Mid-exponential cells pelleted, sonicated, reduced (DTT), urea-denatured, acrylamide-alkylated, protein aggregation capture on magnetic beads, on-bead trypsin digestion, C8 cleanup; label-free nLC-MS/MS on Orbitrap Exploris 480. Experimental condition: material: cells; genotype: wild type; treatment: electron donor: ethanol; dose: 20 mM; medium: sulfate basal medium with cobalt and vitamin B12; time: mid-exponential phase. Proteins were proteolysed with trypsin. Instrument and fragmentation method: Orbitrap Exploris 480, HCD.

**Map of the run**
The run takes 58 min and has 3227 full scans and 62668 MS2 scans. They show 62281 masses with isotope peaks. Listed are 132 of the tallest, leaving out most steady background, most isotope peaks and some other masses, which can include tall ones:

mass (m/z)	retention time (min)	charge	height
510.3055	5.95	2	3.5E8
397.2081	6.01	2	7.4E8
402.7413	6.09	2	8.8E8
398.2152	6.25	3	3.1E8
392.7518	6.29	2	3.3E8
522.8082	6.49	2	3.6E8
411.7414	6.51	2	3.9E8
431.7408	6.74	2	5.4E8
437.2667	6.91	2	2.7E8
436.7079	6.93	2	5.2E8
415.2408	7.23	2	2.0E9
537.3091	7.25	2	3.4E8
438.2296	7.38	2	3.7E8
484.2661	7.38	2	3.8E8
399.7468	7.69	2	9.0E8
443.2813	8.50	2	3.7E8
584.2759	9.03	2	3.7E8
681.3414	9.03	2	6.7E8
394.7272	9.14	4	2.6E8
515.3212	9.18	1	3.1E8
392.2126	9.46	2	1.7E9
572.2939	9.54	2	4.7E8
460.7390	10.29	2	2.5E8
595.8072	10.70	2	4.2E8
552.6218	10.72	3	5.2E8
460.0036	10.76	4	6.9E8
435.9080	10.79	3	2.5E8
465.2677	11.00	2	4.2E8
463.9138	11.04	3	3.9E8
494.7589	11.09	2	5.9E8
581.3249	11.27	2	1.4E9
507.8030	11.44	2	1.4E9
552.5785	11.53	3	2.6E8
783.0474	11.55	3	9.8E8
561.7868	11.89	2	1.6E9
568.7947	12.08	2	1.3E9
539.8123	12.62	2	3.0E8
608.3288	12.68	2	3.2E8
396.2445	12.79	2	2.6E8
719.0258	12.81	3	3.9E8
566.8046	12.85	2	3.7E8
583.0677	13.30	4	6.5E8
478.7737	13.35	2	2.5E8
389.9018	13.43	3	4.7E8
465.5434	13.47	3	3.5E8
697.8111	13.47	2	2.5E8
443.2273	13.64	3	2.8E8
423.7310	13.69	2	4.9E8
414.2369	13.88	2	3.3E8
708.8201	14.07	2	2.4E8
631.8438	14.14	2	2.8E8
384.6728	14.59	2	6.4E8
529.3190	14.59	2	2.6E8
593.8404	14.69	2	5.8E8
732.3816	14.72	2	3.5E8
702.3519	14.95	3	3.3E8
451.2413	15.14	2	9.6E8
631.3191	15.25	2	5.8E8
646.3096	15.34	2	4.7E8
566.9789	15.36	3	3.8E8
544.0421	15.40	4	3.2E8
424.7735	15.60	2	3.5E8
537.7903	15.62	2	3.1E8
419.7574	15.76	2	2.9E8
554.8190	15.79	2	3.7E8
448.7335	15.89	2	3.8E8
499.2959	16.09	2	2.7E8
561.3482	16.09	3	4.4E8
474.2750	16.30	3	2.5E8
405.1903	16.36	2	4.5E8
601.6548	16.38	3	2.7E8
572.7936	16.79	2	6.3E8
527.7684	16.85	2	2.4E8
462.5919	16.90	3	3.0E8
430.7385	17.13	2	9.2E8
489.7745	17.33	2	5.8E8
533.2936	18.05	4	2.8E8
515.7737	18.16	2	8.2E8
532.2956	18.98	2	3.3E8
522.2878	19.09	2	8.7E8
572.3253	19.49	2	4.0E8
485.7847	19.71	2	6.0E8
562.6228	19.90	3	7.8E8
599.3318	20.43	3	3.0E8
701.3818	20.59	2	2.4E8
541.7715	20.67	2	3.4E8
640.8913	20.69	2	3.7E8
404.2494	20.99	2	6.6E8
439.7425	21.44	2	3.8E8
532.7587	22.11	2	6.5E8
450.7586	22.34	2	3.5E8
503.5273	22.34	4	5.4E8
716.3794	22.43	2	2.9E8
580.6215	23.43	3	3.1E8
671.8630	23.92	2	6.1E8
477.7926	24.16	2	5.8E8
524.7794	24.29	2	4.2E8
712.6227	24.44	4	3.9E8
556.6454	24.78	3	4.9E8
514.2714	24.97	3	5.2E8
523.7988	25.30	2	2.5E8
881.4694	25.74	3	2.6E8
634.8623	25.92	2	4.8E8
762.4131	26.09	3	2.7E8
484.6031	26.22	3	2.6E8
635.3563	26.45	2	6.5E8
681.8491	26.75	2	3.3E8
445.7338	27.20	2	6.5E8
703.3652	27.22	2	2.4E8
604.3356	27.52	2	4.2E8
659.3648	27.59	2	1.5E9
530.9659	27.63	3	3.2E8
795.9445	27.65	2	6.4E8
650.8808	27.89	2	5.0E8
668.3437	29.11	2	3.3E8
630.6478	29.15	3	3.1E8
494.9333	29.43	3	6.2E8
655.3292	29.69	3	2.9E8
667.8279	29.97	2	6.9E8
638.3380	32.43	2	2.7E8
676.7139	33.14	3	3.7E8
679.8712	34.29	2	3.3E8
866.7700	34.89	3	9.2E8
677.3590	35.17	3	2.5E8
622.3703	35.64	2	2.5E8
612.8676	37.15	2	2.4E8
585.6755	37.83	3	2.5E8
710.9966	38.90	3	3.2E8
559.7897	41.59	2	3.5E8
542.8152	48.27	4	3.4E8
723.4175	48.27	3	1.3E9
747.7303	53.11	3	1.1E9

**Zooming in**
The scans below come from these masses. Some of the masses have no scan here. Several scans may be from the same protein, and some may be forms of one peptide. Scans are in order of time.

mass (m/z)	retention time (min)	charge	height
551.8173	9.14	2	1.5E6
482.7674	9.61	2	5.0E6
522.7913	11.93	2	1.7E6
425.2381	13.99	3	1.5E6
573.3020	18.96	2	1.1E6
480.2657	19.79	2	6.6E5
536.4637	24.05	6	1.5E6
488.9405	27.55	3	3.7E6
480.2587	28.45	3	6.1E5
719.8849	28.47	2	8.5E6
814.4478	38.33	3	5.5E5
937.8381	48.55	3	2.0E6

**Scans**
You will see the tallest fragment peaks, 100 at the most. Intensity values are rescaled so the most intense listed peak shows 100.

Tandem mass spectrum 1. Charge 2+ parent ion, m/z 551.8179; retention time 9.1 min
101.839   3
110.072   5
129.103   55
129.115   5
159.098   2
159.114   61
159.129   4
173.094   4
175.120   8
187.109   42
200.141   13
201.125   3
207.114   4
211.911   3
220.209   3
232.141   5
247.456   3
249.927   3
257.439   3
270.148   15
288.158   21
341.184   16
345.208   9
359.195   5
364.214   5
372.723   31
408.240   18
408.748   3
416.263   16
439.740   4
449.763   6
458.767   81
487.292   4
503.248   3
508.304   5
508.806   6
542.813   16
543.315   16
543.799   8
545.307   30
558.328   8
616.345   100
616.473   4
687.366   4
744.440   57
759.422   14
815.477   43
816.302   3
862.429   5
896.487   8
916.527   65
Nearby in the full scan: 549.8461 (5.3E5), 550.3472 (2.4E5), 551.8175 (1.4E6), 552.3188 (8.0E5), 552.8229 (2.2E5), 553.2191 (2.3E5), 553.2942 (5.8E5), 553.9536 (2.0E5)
Peak identities: 175.120 y1 +R, 232.141 y2 +G, 416.263 y4 +AI, 545.307 y5 +E, 616.345 y6 +A, 744.440 y7 +K, 372.723 y7^2, 815.477 y8 +A, 408.240 y8^2, 916.527 y9 +T, 458.767 y9^2, 508.304 y10^2 +V, 187.109 b2 +SV, 288.158 b3 +T, 359.195 b4 +A, 487.292 b5 +K, 558.328 b6 +A, 687.366 b7 +E, 364.214 y7-NH3^2, 449.763 y9-H2O^2, 270.148 b3-H2O, 341.184 b4-H2O, 159.114 a2, 542.813 p-H2O^2, 173.094 int(TA), 200.141 int(AK), 201.125 int(VT), 129.115 imm(R), 508.806 y10^2 iso1, 543.315 p-H2O^2 iso1
Likeliest peptide: SVTAKAEAIGR
Certainty: 0.99
Other possibilities: nothing close
Protein: Ribonucleoside-diphosphate reductase (C3Y92_19175, A0A4P6HQG1, Solidesulfovibrio carbinolicus)

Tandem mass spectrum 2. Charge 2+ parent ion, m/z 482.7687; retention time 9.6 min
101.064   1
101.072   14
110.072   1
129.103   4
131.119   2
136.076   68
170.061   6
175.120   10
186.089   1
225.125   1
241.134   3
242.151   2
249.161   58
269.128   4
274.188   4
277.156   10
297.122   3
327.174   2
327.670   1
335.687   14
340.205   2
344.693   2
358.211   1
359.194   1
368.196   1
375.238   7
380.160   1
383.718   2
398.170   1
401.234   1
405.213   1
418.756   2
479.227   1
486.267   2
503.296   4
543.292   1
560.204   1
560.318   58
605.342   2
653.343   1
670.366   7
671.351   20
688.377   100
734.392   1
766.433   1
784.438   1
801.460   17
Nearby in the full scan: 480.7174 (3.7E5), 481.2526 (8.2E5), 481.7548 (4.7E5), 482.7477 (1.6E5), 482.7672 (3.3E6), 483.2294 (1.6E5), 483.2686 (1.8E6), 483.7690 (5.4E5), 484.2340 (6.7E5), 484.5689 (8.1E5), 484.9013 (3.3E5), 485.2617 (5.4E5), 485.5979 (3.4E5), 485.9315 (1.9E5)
Peak identities: 175.120 y1 +R, 274.188 y2 +V, 375.238 y3 +T, 503.296 y4 +Q, 560.318 y5 +G, 688.377 y6 +Q, 344.693 y6^2, 801.460 y7 +L, 401.234 y7^2, 277.156 b2 +YL, 405.213 b3 +Q, 358.211 y3-NH3, 486.267 y4-NH3, 543.292 y5-NH3, 670.366 y6-H2O, 671.351 y6-NH3, 335.687 y6-H2O^2, 784.438 y7-NH3, 249.161 a2, 186.089 int(QG), 242.151 int(LQ), 101.072 imm(Q), 136.076 imm(Y)
Likeliest peptide: YLQGQTVR
Certainty: 0.99
Other possibilities: nothing close
Protein: Ribonucleoside-diphosphate reductase (C3Y92_19175, A0A4P6HQG1, Solidesulfovibrio carbinolicus)

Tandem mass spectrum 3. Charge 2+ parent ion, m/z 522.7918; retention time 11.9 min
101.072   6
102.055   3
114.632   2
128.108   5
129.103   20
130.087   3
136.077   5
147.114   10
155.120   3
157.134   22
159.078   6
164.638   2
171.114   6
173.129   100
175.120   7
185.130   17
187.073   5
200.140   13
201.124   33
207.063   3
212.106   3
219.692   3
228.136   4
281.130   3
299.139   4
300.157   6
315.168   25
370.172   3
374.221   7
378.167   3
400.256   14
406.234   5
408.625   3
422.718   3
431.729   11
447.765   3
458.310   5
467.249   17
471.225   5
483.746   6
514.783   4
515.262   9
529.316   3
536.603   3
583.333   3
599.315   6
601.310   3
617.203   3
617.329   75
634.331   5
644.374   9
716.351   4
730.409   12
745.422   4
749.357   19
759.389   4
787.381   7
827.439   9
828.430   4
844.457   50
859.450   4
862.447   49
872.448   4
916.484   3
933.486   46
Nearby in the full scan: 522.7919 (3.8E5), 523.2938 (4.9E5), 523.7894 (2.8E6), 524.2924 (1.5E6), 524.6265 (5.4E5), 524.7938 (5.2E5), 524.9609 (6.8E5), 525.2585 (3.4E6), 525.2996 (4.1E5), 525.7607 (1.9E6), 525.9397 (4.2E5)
Peak identities: 147.114 y1 +K, 406.234 y4 +SAT, 617.329 y6 +PN, 730.409 y7 +L, 844.457 y8 +N, 201.124 b2 +TV, 315.168 b3 +N, 129.103 y1-H2O, 130.087 y1-NH3, 599.315 y6-H2O, 827.439 y8-NH3, 173.129 a2, 159.078 int(SA), 200.140 int(NL-CO), 212.106 int(PN), 228.136 int(NL), 299.139 int(PNS), 370.172 int(PNSA), 471.225 int(PNSAT)
Likeliest peptide: TVNLPNSATK
Certainty: 0.99
Other possibilities: nothing close
Protein: Ribonucleoside-diphosphate reductase (C3Y92_19175, A0A4P6HQG1, Solidesulfovibrio carbinolicus)

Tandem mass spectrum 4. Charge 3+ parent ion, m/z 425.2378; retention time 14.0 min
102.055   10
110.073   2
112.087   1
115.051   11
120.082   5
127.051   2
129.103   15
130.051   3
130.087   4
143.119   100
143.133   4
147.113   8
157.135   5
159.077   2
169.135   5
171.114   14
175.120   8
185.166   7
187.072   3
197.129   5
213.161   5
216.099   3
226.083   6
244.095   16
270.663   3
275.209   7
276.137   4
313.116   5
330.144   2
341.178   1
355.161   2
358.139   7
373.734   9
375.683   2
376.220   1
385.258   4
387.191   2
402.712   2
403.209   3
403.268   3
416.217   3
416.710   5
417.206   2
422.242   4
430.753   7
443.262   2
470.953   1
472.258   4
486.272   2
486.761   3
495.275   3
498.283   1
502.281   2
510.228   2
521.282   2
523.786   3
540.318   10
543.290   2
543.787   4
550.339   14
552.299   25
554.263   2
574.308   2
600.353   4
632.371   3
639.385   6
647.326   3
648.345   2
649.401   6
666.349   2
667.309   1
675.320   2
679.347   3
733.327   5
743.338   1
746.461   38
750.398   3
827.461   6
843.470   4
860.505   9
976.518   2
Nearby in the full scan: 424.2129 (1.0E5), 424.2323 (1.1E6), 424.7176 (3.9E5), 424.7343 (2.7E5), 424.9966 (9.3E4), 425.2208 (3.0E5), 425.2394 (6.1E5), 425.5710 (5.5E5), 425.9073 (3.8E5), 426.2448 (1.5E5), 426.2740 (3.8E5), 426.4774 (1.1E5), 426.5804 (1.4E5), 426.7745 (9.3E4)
Peak identities: 147.113 y1 +K, 275.209 y2 +K, 403.268 y3 +Q, 550.339 y4 +F, 649.401 y5 +V, 746.461 y6 +P, 373.734 y6^2, 860.505 y7 +N, 430.753 y7^2, 495.275 y8^2 +E, 523.786 y9^2 +G, 552.299 y10^2 +G, 171.114 b2 +GI, 129.103 y1-H2O, 130.087 y1-NH3, 385.258 y3-H2O, 843.470 y7-NH3, 422.242 y7-NH3^2, 486.272 y8-H2O^2, 486.761 y8-NH3^2, 543.290 y10-H2O^2, 543.787 y10-NH3^2, 510.228 b6-H2O, 143.119 a2, 115.051 int(GG), 159.077 int(GE-CO), 169.135 int(PV-CO), 187.072 int(GE), 197.129 int(PV), 216.099 int(EN-CO), 226.083 int(EN-H2O), 244.095 int(EN), 276.137 int(FQ), 358.139 int(GGEN), 472.258 int(PVFQ), 600.353 int(PVFQK), 102.055 imm(E), 120.082 imm(F)
Likeliest peptide: GIGGENPVFQKK
Certainty: 0.99
Other possibilities: nothing close
Protein: Ribonucleoside-diphosphate reductase (C3Y92_19175, A0A4P6HQG1, Solidesulfovibrio carbinolicus)

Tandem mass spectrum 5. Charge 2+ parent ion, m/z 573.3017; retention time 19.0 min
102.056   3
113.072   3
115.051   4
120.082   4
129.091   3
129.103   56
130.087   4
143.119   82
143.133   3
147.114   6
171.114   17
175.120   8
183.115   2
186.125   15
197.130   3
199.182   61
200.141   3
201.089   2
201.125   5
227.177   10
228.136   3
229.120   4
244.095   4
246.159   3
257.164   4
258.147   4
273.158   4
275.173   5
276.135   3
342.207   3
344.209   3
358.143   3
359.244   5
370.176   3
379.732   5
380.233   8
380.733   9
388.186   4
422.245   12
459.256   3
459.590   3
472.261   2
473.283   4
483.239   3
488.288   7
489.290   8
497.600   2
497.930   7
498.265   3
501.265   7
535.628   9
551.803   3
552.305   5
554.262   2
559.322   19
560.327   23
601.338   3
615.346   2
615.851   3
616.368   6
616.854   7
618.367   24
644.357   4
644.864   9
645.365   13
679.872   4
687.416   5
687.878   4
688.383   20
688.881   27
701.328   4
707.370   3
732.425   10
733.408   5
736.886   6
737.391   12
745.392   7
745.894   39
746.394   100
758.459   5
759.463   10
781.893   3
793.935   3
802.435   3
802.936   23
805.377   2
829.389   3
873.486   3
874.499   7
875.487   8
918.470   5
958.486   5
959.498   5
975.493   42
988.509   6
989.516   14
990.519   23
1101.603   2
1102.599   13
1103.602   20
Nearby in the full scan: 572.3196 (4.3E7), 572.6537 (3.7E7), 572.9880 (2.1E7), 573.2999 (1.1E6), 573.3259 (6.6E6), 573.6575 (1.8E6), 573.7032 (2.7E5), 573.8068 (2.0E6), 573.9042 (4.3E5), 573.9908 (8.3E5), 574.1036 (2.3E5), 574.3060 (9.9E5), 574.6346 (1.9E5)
Compared with scan 4, the neutral mass is about 128.10 Da lighter. Recurring here: that scan's b2 and y1. Shifted by that mass: that scan's y3 to 275.173 (y2 here), y4 to 422.245 (y3 here), y6 to 618.367 (y5 here).
Peak identities: 147.114 y1 +K, 275.173 y2 +Q, 422.245 y3 +F, 618.367 y5 +PV, 918.470 y8 +GEN, 975.493 y9 +G, 171.114 b2 +GI, 228.136 b3 +G, 129.103 y1-H2O, 130.087 y1-NH3, 257.164 y2-H2O, 258.147 y2-NH3, 601.338 y5-NH3, 143.119 a2, 200.141 a3, 244.095 int(GGE), 472.261 int(PVFQ), 102.056 imm(E), 120.082 imm(F)
Likeliest peptide: GIGGENPVFQK
Certainty: 0.90
Other possibilities: nothing close
Protein: Ribonucleoside-diphosphate reductase (C3Y92_19175, A0A4P6HQG1, Solidesulfovibrio carbinolicus)
Further peaks fit a co-eluting peptide: LIDSGKIDDAKAELAR, 3+, precursor 572.32. Ions: 175.120 y1, 227.177 b2, 246.159 y2, 342.207 b3, 359.244 y3, 488.288 y4, 559.322 y5, 687.416 y6, 758.459 y7, 873.486 y8, 988.509 y9, 1101.603 y10

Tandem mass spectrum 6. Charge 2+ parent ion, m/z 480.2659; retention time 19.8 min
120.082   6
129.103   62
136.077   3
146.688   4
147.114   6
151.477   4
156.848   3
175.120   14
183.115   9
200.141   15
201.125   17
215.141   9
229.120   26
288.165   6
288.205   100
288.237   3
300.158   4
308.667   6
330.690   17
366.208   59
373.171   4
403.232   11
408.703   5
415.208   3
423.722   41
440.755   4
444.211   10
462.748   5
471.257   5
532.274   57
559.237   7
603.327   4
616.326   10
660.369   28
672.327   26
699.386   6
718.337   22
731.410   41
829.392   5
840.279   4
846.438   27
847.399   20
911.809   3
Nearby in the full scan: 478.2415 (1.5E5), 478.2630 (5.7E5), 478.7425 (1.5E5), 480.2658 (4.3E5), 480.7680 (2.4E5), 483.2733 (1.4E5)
Peak identities: none
Likeliest peptide: unknown

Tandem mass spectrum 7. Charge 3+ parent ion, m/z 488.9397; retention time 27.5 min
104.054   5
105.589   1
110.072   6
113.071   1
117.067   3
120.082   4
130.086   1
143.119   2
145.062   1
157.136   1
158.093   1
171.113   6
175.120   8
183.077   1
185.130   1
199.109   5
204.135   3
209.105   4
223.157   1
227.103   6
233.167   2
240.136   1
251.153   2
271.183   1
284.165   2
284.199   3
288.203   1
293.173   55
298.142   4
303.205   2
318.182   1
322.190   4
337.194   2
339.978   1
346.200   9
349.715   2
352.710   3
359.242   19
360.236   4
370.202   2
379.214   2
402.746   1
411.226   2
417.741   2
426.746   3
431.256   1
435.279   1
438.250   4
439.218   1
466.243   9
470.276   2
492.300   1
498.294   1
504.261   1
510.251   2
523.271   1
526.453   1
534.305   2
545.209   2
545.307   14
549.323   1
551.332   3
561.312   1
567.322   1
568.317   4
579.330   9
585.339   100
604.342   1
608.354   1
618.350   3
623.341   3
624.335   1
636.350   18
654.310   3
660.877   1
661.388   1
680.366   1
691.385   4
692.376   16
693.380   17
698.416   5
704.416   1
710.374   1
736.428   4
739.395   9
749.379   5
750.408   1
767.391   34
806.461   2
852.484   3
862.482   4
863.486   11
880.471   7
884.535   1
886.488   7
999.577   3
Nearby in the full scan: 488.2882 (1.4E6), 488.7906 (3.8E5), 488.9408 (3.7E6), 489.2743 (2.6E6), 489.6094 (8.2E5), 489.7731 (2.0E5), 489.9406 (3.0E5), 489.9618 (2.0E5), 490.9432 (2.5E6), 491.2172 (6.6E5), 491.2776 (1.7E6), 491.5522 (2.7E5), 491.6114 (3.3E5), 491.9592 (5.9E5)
Peak identities: 175.120 y1 +R, 288.203 y2 +L, 359.242 y3 +A, 585.339 y5 +PE, 293.173 y5^2, 698.416 y6 +L, 349.715 y6^2, 886.488 y8 +GM, 999.577 y9 +I, 604.342 y11^2 +AH, 660.877 y12^2 +I, 145.062 b2 +GS, 466.243 b5 +IAH, 579.330 b6 +I, 636.350 b7 +G, 767.391 b8 +M, 880.471 b9 +L, 158.093 y1-NH3, 470.276 y4-H2O, 567.322 y5-H2O, 568.317 y5-NH3, 284.165 y5-H2O^2, 240.136 b3-H2O, 561.312 b6-H2O, 749.379 b8-H2O, 117.067 a2, 438.250 a5, 551.332 a6, 608.354 a7, 739.395 a8, 852.484 a9, 143.119 int(IG-CO), 157.136 int(IA-CO), 171.113 int(IG), 185.130 int(IA), 199.109 int(PE-CO), 209.105 int(AH), 223.157 int(HI-CO), 227.103 int(PE), 251.153 int(HI), 298.142 int(PEA), 322.190 int(IAH), 379.214 int(AHIG), 411.226 int(LPEA), 439.218 int(HIGM), 104.054 imm(M), 110.072 imm(H)
Likeliest peptide: GSIAHIGMLPEALR
Certainty: 0.99
Other possibilities: nothing close
Protein: Ribonucleoside-diphosphate reductase (C3Y92_19175, A0A4P6HQG1, Solidesulfovibrio carbinolicus)

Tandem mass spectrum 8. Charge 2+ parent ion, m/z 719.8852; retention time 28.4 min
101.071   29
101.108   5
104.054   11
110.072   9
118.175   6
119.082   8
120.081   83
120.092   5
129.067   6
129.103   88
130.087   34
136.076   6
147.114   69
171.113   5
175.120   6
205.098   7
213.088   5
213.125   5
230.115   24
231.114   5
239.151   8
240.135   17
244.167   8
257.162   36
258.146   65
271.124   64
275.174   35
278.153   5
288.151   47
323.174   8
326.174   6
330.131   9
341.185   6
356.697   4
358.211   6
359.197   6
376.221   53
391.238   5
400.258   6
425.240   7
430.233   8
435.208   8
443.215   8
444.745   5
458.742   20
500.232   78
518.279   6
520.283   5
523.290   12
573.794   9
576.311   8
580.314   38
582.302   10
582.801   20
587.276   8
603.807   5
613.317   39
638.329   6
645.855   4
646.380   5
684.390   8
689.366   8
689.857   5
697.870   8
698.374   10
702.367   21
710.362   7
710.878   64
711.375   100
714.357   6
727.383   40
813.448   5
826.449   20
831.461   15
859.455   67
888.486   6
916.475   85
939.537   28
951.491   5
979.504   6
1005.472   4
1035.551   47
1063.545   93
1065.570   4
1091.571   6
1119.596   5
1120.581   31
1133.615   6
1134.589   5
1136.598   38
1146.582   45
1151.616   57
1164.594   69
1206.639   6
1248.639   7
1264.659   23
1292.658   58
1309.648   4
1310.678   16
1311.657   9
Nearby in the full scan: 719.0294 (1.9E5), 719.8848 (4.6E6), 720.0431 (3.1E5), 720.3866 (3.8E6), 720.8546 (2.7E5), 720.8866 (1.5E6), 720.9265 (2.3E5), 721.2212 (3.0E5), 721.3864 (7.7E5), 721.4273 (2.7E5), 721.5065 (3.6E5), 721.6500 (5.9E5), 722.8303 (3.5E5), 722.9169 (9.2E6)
Peak identities: 147.114 y1 +K, 275.174 y2 +Q, 376.221 y3 +T, 523.290 y4 +F, 580.314 y5 +G, 727.383 y6 +F, 826.449 y7 +V, 939.537 y8 +I, 1151.616 y10 +PD, 576.311 y10^2, 288.151 b2 +MR, 500.232 b4 +PD, 613.317 b5 +I, 356.697 b6^2 +V, 859.455 b7 +F, 430.233 b7^2, 916.475 b8 +G, 458.742 b8^2, 1063.545 b9 +F, 1164.594 b10 +T, 582.801 b10^2, 1292.658 b11 +Q, 129.103 y1-H2O, 130.087 y1-NH3, 257.162 y2-H2O, 258.146 y2-NH3, 358.211 y3-H2O, 359.197 y3-NH3, 710.362 y6-NH3, 1133.615 y10-H2O, 1134.589 y10-NH3, 645.855 y11-NH3^2, 271.124 b2-NH3, 1146.582 b10-H2O, 573.794 b10-H2O^2, 831.461 a7, 888.486 a8, 1035.551 a9, 1136.598 a10, 1264.659 a11, 710.878 p-H2O^2, 711.375 p-NH3^2, 205.098 int(FG), 213.088 int(PD), 230.115 int(TQ), 326.174 int(PDI), 425.240 int(PDIV), 101.071 imm(Q), 101.108 imm(K), 104.054 imm(M), 120.081 imm(F)
Likeliest peptide: MRPDIVFGFTQK
Certainty: 0.99
Other possibilities: nothing close
Protein: Ribonucleoside-diphosphate reductase (C3Y92_19175, A0A4P6HQG1, Solidesulfovibrio carbinolicus)

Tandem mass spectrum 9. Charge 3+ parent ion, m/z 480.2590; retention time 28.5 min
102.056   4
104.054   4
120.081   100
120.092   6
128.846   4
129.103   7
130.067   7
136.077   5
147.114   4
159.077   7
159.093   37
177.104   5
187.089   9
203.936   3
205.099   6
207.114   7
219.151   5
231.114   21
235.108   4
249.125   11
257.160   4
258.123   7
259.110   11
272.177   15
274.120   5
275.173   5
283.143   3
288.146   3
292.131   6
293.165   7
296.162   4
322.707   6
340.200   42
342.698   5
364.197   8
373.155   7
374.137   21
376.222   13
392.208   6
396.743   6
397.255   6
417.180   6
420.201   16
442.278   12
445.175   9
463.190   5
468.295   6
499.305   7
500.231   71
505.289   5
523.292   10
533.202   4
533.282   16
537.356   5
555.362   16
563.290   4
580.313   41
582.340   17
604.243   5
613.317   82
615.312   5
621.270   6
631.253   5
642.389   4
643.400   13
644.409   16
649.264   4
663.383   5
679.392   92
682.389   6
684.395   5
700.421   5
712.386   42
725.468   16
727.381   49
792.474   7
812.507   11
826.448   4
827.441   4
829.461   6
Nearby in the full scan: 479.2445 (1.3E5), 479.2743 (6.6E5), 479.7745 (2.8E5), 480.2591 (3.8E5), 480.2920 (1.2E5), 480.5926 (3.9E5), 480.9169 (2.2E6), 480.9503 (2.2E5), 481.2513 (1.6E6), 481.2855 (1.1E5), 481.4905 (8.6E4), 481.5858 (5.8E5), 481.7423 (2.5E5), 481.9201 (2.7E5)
Same neutral mass as scan 8, at another charge and at about the same time. The peaks in common include that scan's b5, y1, y2, y3, y4, y5, y6 and y7.
Peak identities: 147.114 y1 +K, 275.173 y2 +Q, 376.222 y3 +T, 523.292 y4 +F, 580.313 y5 +G, 727.381 y6 +F, 364.197 y6^2, 826.448 y7 +V, 500.231 b4, 613.317 b5 +I, 712.386 b6 +V, 129.103 y1-H2O, 257.160 y2-H2O, 563.290 y5-NH3, 684.395 a6, 177.104 int(FG-CO), 205.099 int(FG), 231.114 int(FT-H2O), 249.125 int(FT), 104.054 imm(M), 120.081 imm(F)
Likeliest peptide: MRPDIVFGFTQK
Certainty: 0.99
Other possibilities: nothing close
Protein: Ribonucleoside-diphosphate reductase (C3Y92_19175, A0A4P6HQG1, Solidesulfovibrio carbinolicus)
Further peaks fit a co-eluting peptide: EFDAWIPNAHIK, 3+, precursor 480.92. Ions: 397.255 y3, 468.295 y4, 582.340 y5, 649.264 b5, 679.392 y6, 792.474 y7

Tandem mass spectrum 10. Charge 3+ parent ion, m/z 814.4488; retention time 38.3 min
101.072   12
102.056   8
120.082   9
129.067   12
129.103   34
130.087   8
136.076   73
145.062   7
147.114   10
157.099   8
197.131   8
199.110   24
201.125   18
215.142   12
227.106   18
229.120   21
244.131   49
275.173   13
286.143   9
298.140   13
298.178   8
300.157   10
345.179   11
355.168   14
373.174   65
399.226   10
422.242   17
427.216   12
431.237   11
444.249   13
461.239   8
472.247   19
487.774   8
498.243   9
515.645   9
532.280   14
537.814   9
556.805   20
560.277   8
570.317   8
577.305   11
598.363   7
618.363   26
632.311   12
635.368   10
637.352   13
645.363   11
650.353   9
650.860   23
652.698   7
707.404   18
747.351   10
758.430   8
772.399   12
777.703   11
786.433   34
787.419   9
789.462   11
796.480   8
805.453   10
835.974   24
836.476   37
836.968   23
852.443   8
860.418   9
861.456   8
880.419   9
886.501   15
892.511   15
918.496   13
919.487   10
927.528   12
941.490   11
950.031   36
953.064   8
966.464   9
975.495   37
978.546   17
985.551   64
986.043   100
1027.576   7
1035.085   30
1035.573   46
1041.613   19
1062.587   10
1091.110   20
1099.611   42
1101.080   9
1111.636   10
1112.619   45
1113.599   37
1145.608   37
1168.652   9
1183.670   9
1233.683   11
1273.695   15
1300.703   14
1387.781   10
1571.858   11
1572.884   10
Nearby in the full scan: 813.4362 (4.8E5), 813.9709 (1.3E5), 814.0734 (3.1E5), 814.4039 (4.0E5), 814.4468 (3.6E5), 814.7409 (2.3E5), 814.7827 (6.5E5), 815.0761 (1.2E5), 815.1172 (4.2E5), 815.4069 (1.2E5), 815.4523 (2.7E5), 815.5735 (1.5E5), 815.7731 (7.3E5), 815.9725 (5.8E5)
Relative to scan 5, this peptide measures about 1295.74 Da heavier. Shared peaks include scan 5's y1, y2, y3, y5 and y9.
Peak identities: 147.114 y1 +K, 275.173 y2 +Q, 422.242 y3 +F, 618.363 y5 +PV, 861.456 y7 +EN, 431.237 y7^2, 975.495 y9 +GG, 1145.608 y11 +GI, 1273.695 y12 +K, 637.352 y12^2, 1571.858 y15 +GQL, 786.433 y15^2, 835.974 y16^2 +V, 892.511 y17^2 +I, 950.031 y18^2 +D, 985.551 y19^2 +A, 1035.085 y20^2 +V, 1099.611 y21^2 +E, 145.062 b2 +SG, 244.131 b3 +V, 373.174 b4 +E, 472.247 b5 +V, 129.103 y1-H2O, 130.087 y1-NH3, 1091.110 y21-NH3^2, 1168.652 y23-H2O^2, 355.168 b4-H2O, 852.443 b9-H2O, 345.179 a4, 444.249 a5, 286.143 int(GVE), 300.157 int(EVA), 399.226 int(VEVA), 101.072 imm(Q), 102.056 imm(E), 120.082 imm(F), 836.476 y16^2 iso1
Likeliest peptide: SGVEVADIVGQLKGIGGENPVFQK
Certainty: 0.99
Other possibilities: nothing close
Protein: Ribonucleoside-diphosphate reductase (C3Y92_19175, A0A4P6HQG1, Solidesulfovibrio carbinolicus)
Further peaks fit a co-eluting peptide: GAAPEAMFVAGYYPEGALIADQAK, 3+, precursor 814.07. Ions: 129.067 b2, 461.239 y4, 532.280 y5, 645.363 y6, 886.501 y9

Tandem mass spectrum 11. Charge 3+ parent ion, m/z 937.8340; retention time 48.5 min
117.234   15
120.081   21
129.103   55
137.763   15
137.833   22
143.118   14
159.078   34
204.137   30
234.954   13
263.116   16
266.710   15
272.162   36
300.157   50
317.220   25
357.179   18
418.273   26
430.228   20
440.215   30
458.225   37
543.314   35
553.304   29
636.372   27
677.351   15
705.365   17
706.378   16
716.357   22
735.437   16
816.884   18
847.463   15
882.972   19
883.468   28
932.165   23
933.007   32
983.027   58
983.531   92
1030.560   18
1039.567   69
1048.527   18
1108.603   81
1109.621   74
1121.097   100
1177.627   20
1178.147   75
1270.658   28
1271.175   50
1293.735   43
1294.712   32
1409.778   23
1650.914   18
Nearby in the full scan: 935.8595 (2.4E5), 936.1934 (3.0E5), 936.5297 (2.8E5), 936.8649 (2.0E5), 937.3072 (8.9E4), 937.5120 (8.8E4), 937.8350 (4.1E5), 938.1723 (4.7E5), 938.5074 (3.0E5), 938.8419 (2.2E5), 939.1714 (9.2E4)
Peak identities: 204.137 y2 +GK, 317.220 y3 +I, 418.273 y4 +T, 636.372 y6 +FA, 735.437 y7 +V, 1108.603 y10 +PFE, 1293.735 y12 +GK, 882.972 y16^2, 983.027 y18^2 +TV, 1039.567 y19^2 +L, 1121.097 y20^2 +Y, 1177.627 y21^2 +L, 1270.658 y23^2 +GE, 159.078 b2 +TG, 272.162 b3 +L, 458.225 b5 +GE, 847.463 b8 +LYL, 129.103 y1-H2O, 1030.560 y19-H2O^2, 440.215 b5-H2O, 553.304 b6-H2O, 716.357 b7-H2O, 932.165 p-NH3^3, 300.157 int(LGE), 357.179 int(NEI), 120.081 imm(F), 883.468 y16^2 iso1, 983.531 y18^2 iso1
Likeliest peptide: TGLGELYLTVNEIDGKPFEVFATIGK
Certainty: 0.99
Other possibilities: nothing close
Protein: Ribonucleoside-diphosphate reductase (C3Y92_19175, A0A4P6HQG1, Solidesulfovibrio carbinolicus)

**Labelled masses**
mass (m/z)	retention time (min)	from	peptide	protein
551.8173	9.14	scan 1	SVTAKAEAIGR	Ribonucleoside-diphosphate reductase (A0A4P6HQG1)
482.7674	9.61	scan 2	YLQGQTVR	Ribonucleoside-diphosphate reductase (A0A4P6HQG1)
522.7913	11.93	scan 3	TVNLPNSATK	Ribonucleoside-diphosphate reductase (A0A4P6HQG1)
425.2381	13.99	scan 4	GIGGENPVFQKK	Ribonucleoside-diphosphate reductase (A0A4P6HQG1)
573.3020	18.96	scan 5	GIGGENPVFQK	Ribonucleoside-diphosphate reductase (A0A4P6HQG1)
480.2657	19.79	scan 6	unknown	-
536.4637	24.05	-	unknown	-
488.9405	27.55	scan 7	GSIAHIGMLPEALR	Ribonucleoside-diphosphate reductase (A0A4P6HQG1)
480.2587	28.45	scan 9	MRPDIVFGFTQK	Ribonucleoside-diphosphate reductase (A0A4P6HQG1)
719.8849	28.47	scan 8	MRPDIVFGFTQK	Ribonucleoside-diphosphate reductase (A0A4P6HQG1)
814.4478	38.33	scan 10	SGVEVADIVGQLKGIGGENPVFQK	Ribonucleoside-diphosphate reductase (A0A4P6HQG1)
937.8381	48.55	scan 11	TGLGELYLTVNEIDGKPFEVFATIGK	Ribonucleoside-diphosphate reductase (A0A4P6HQG1)

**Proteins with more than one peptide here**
- Scans 1, 2, 3, 4, 5, 7, 8, 9, 10 and 11: 9 peptides of Ribonucleoside-diphosphate reductase (C3Y92_19175, A0A4P6HQG1, Solidesulfovibrio carbinolicus). These scans cover residues 846-859, 891-900, 950-961, 964-989, 993-1003, 1011-1035 and 1053-1060 of its 1096 residues.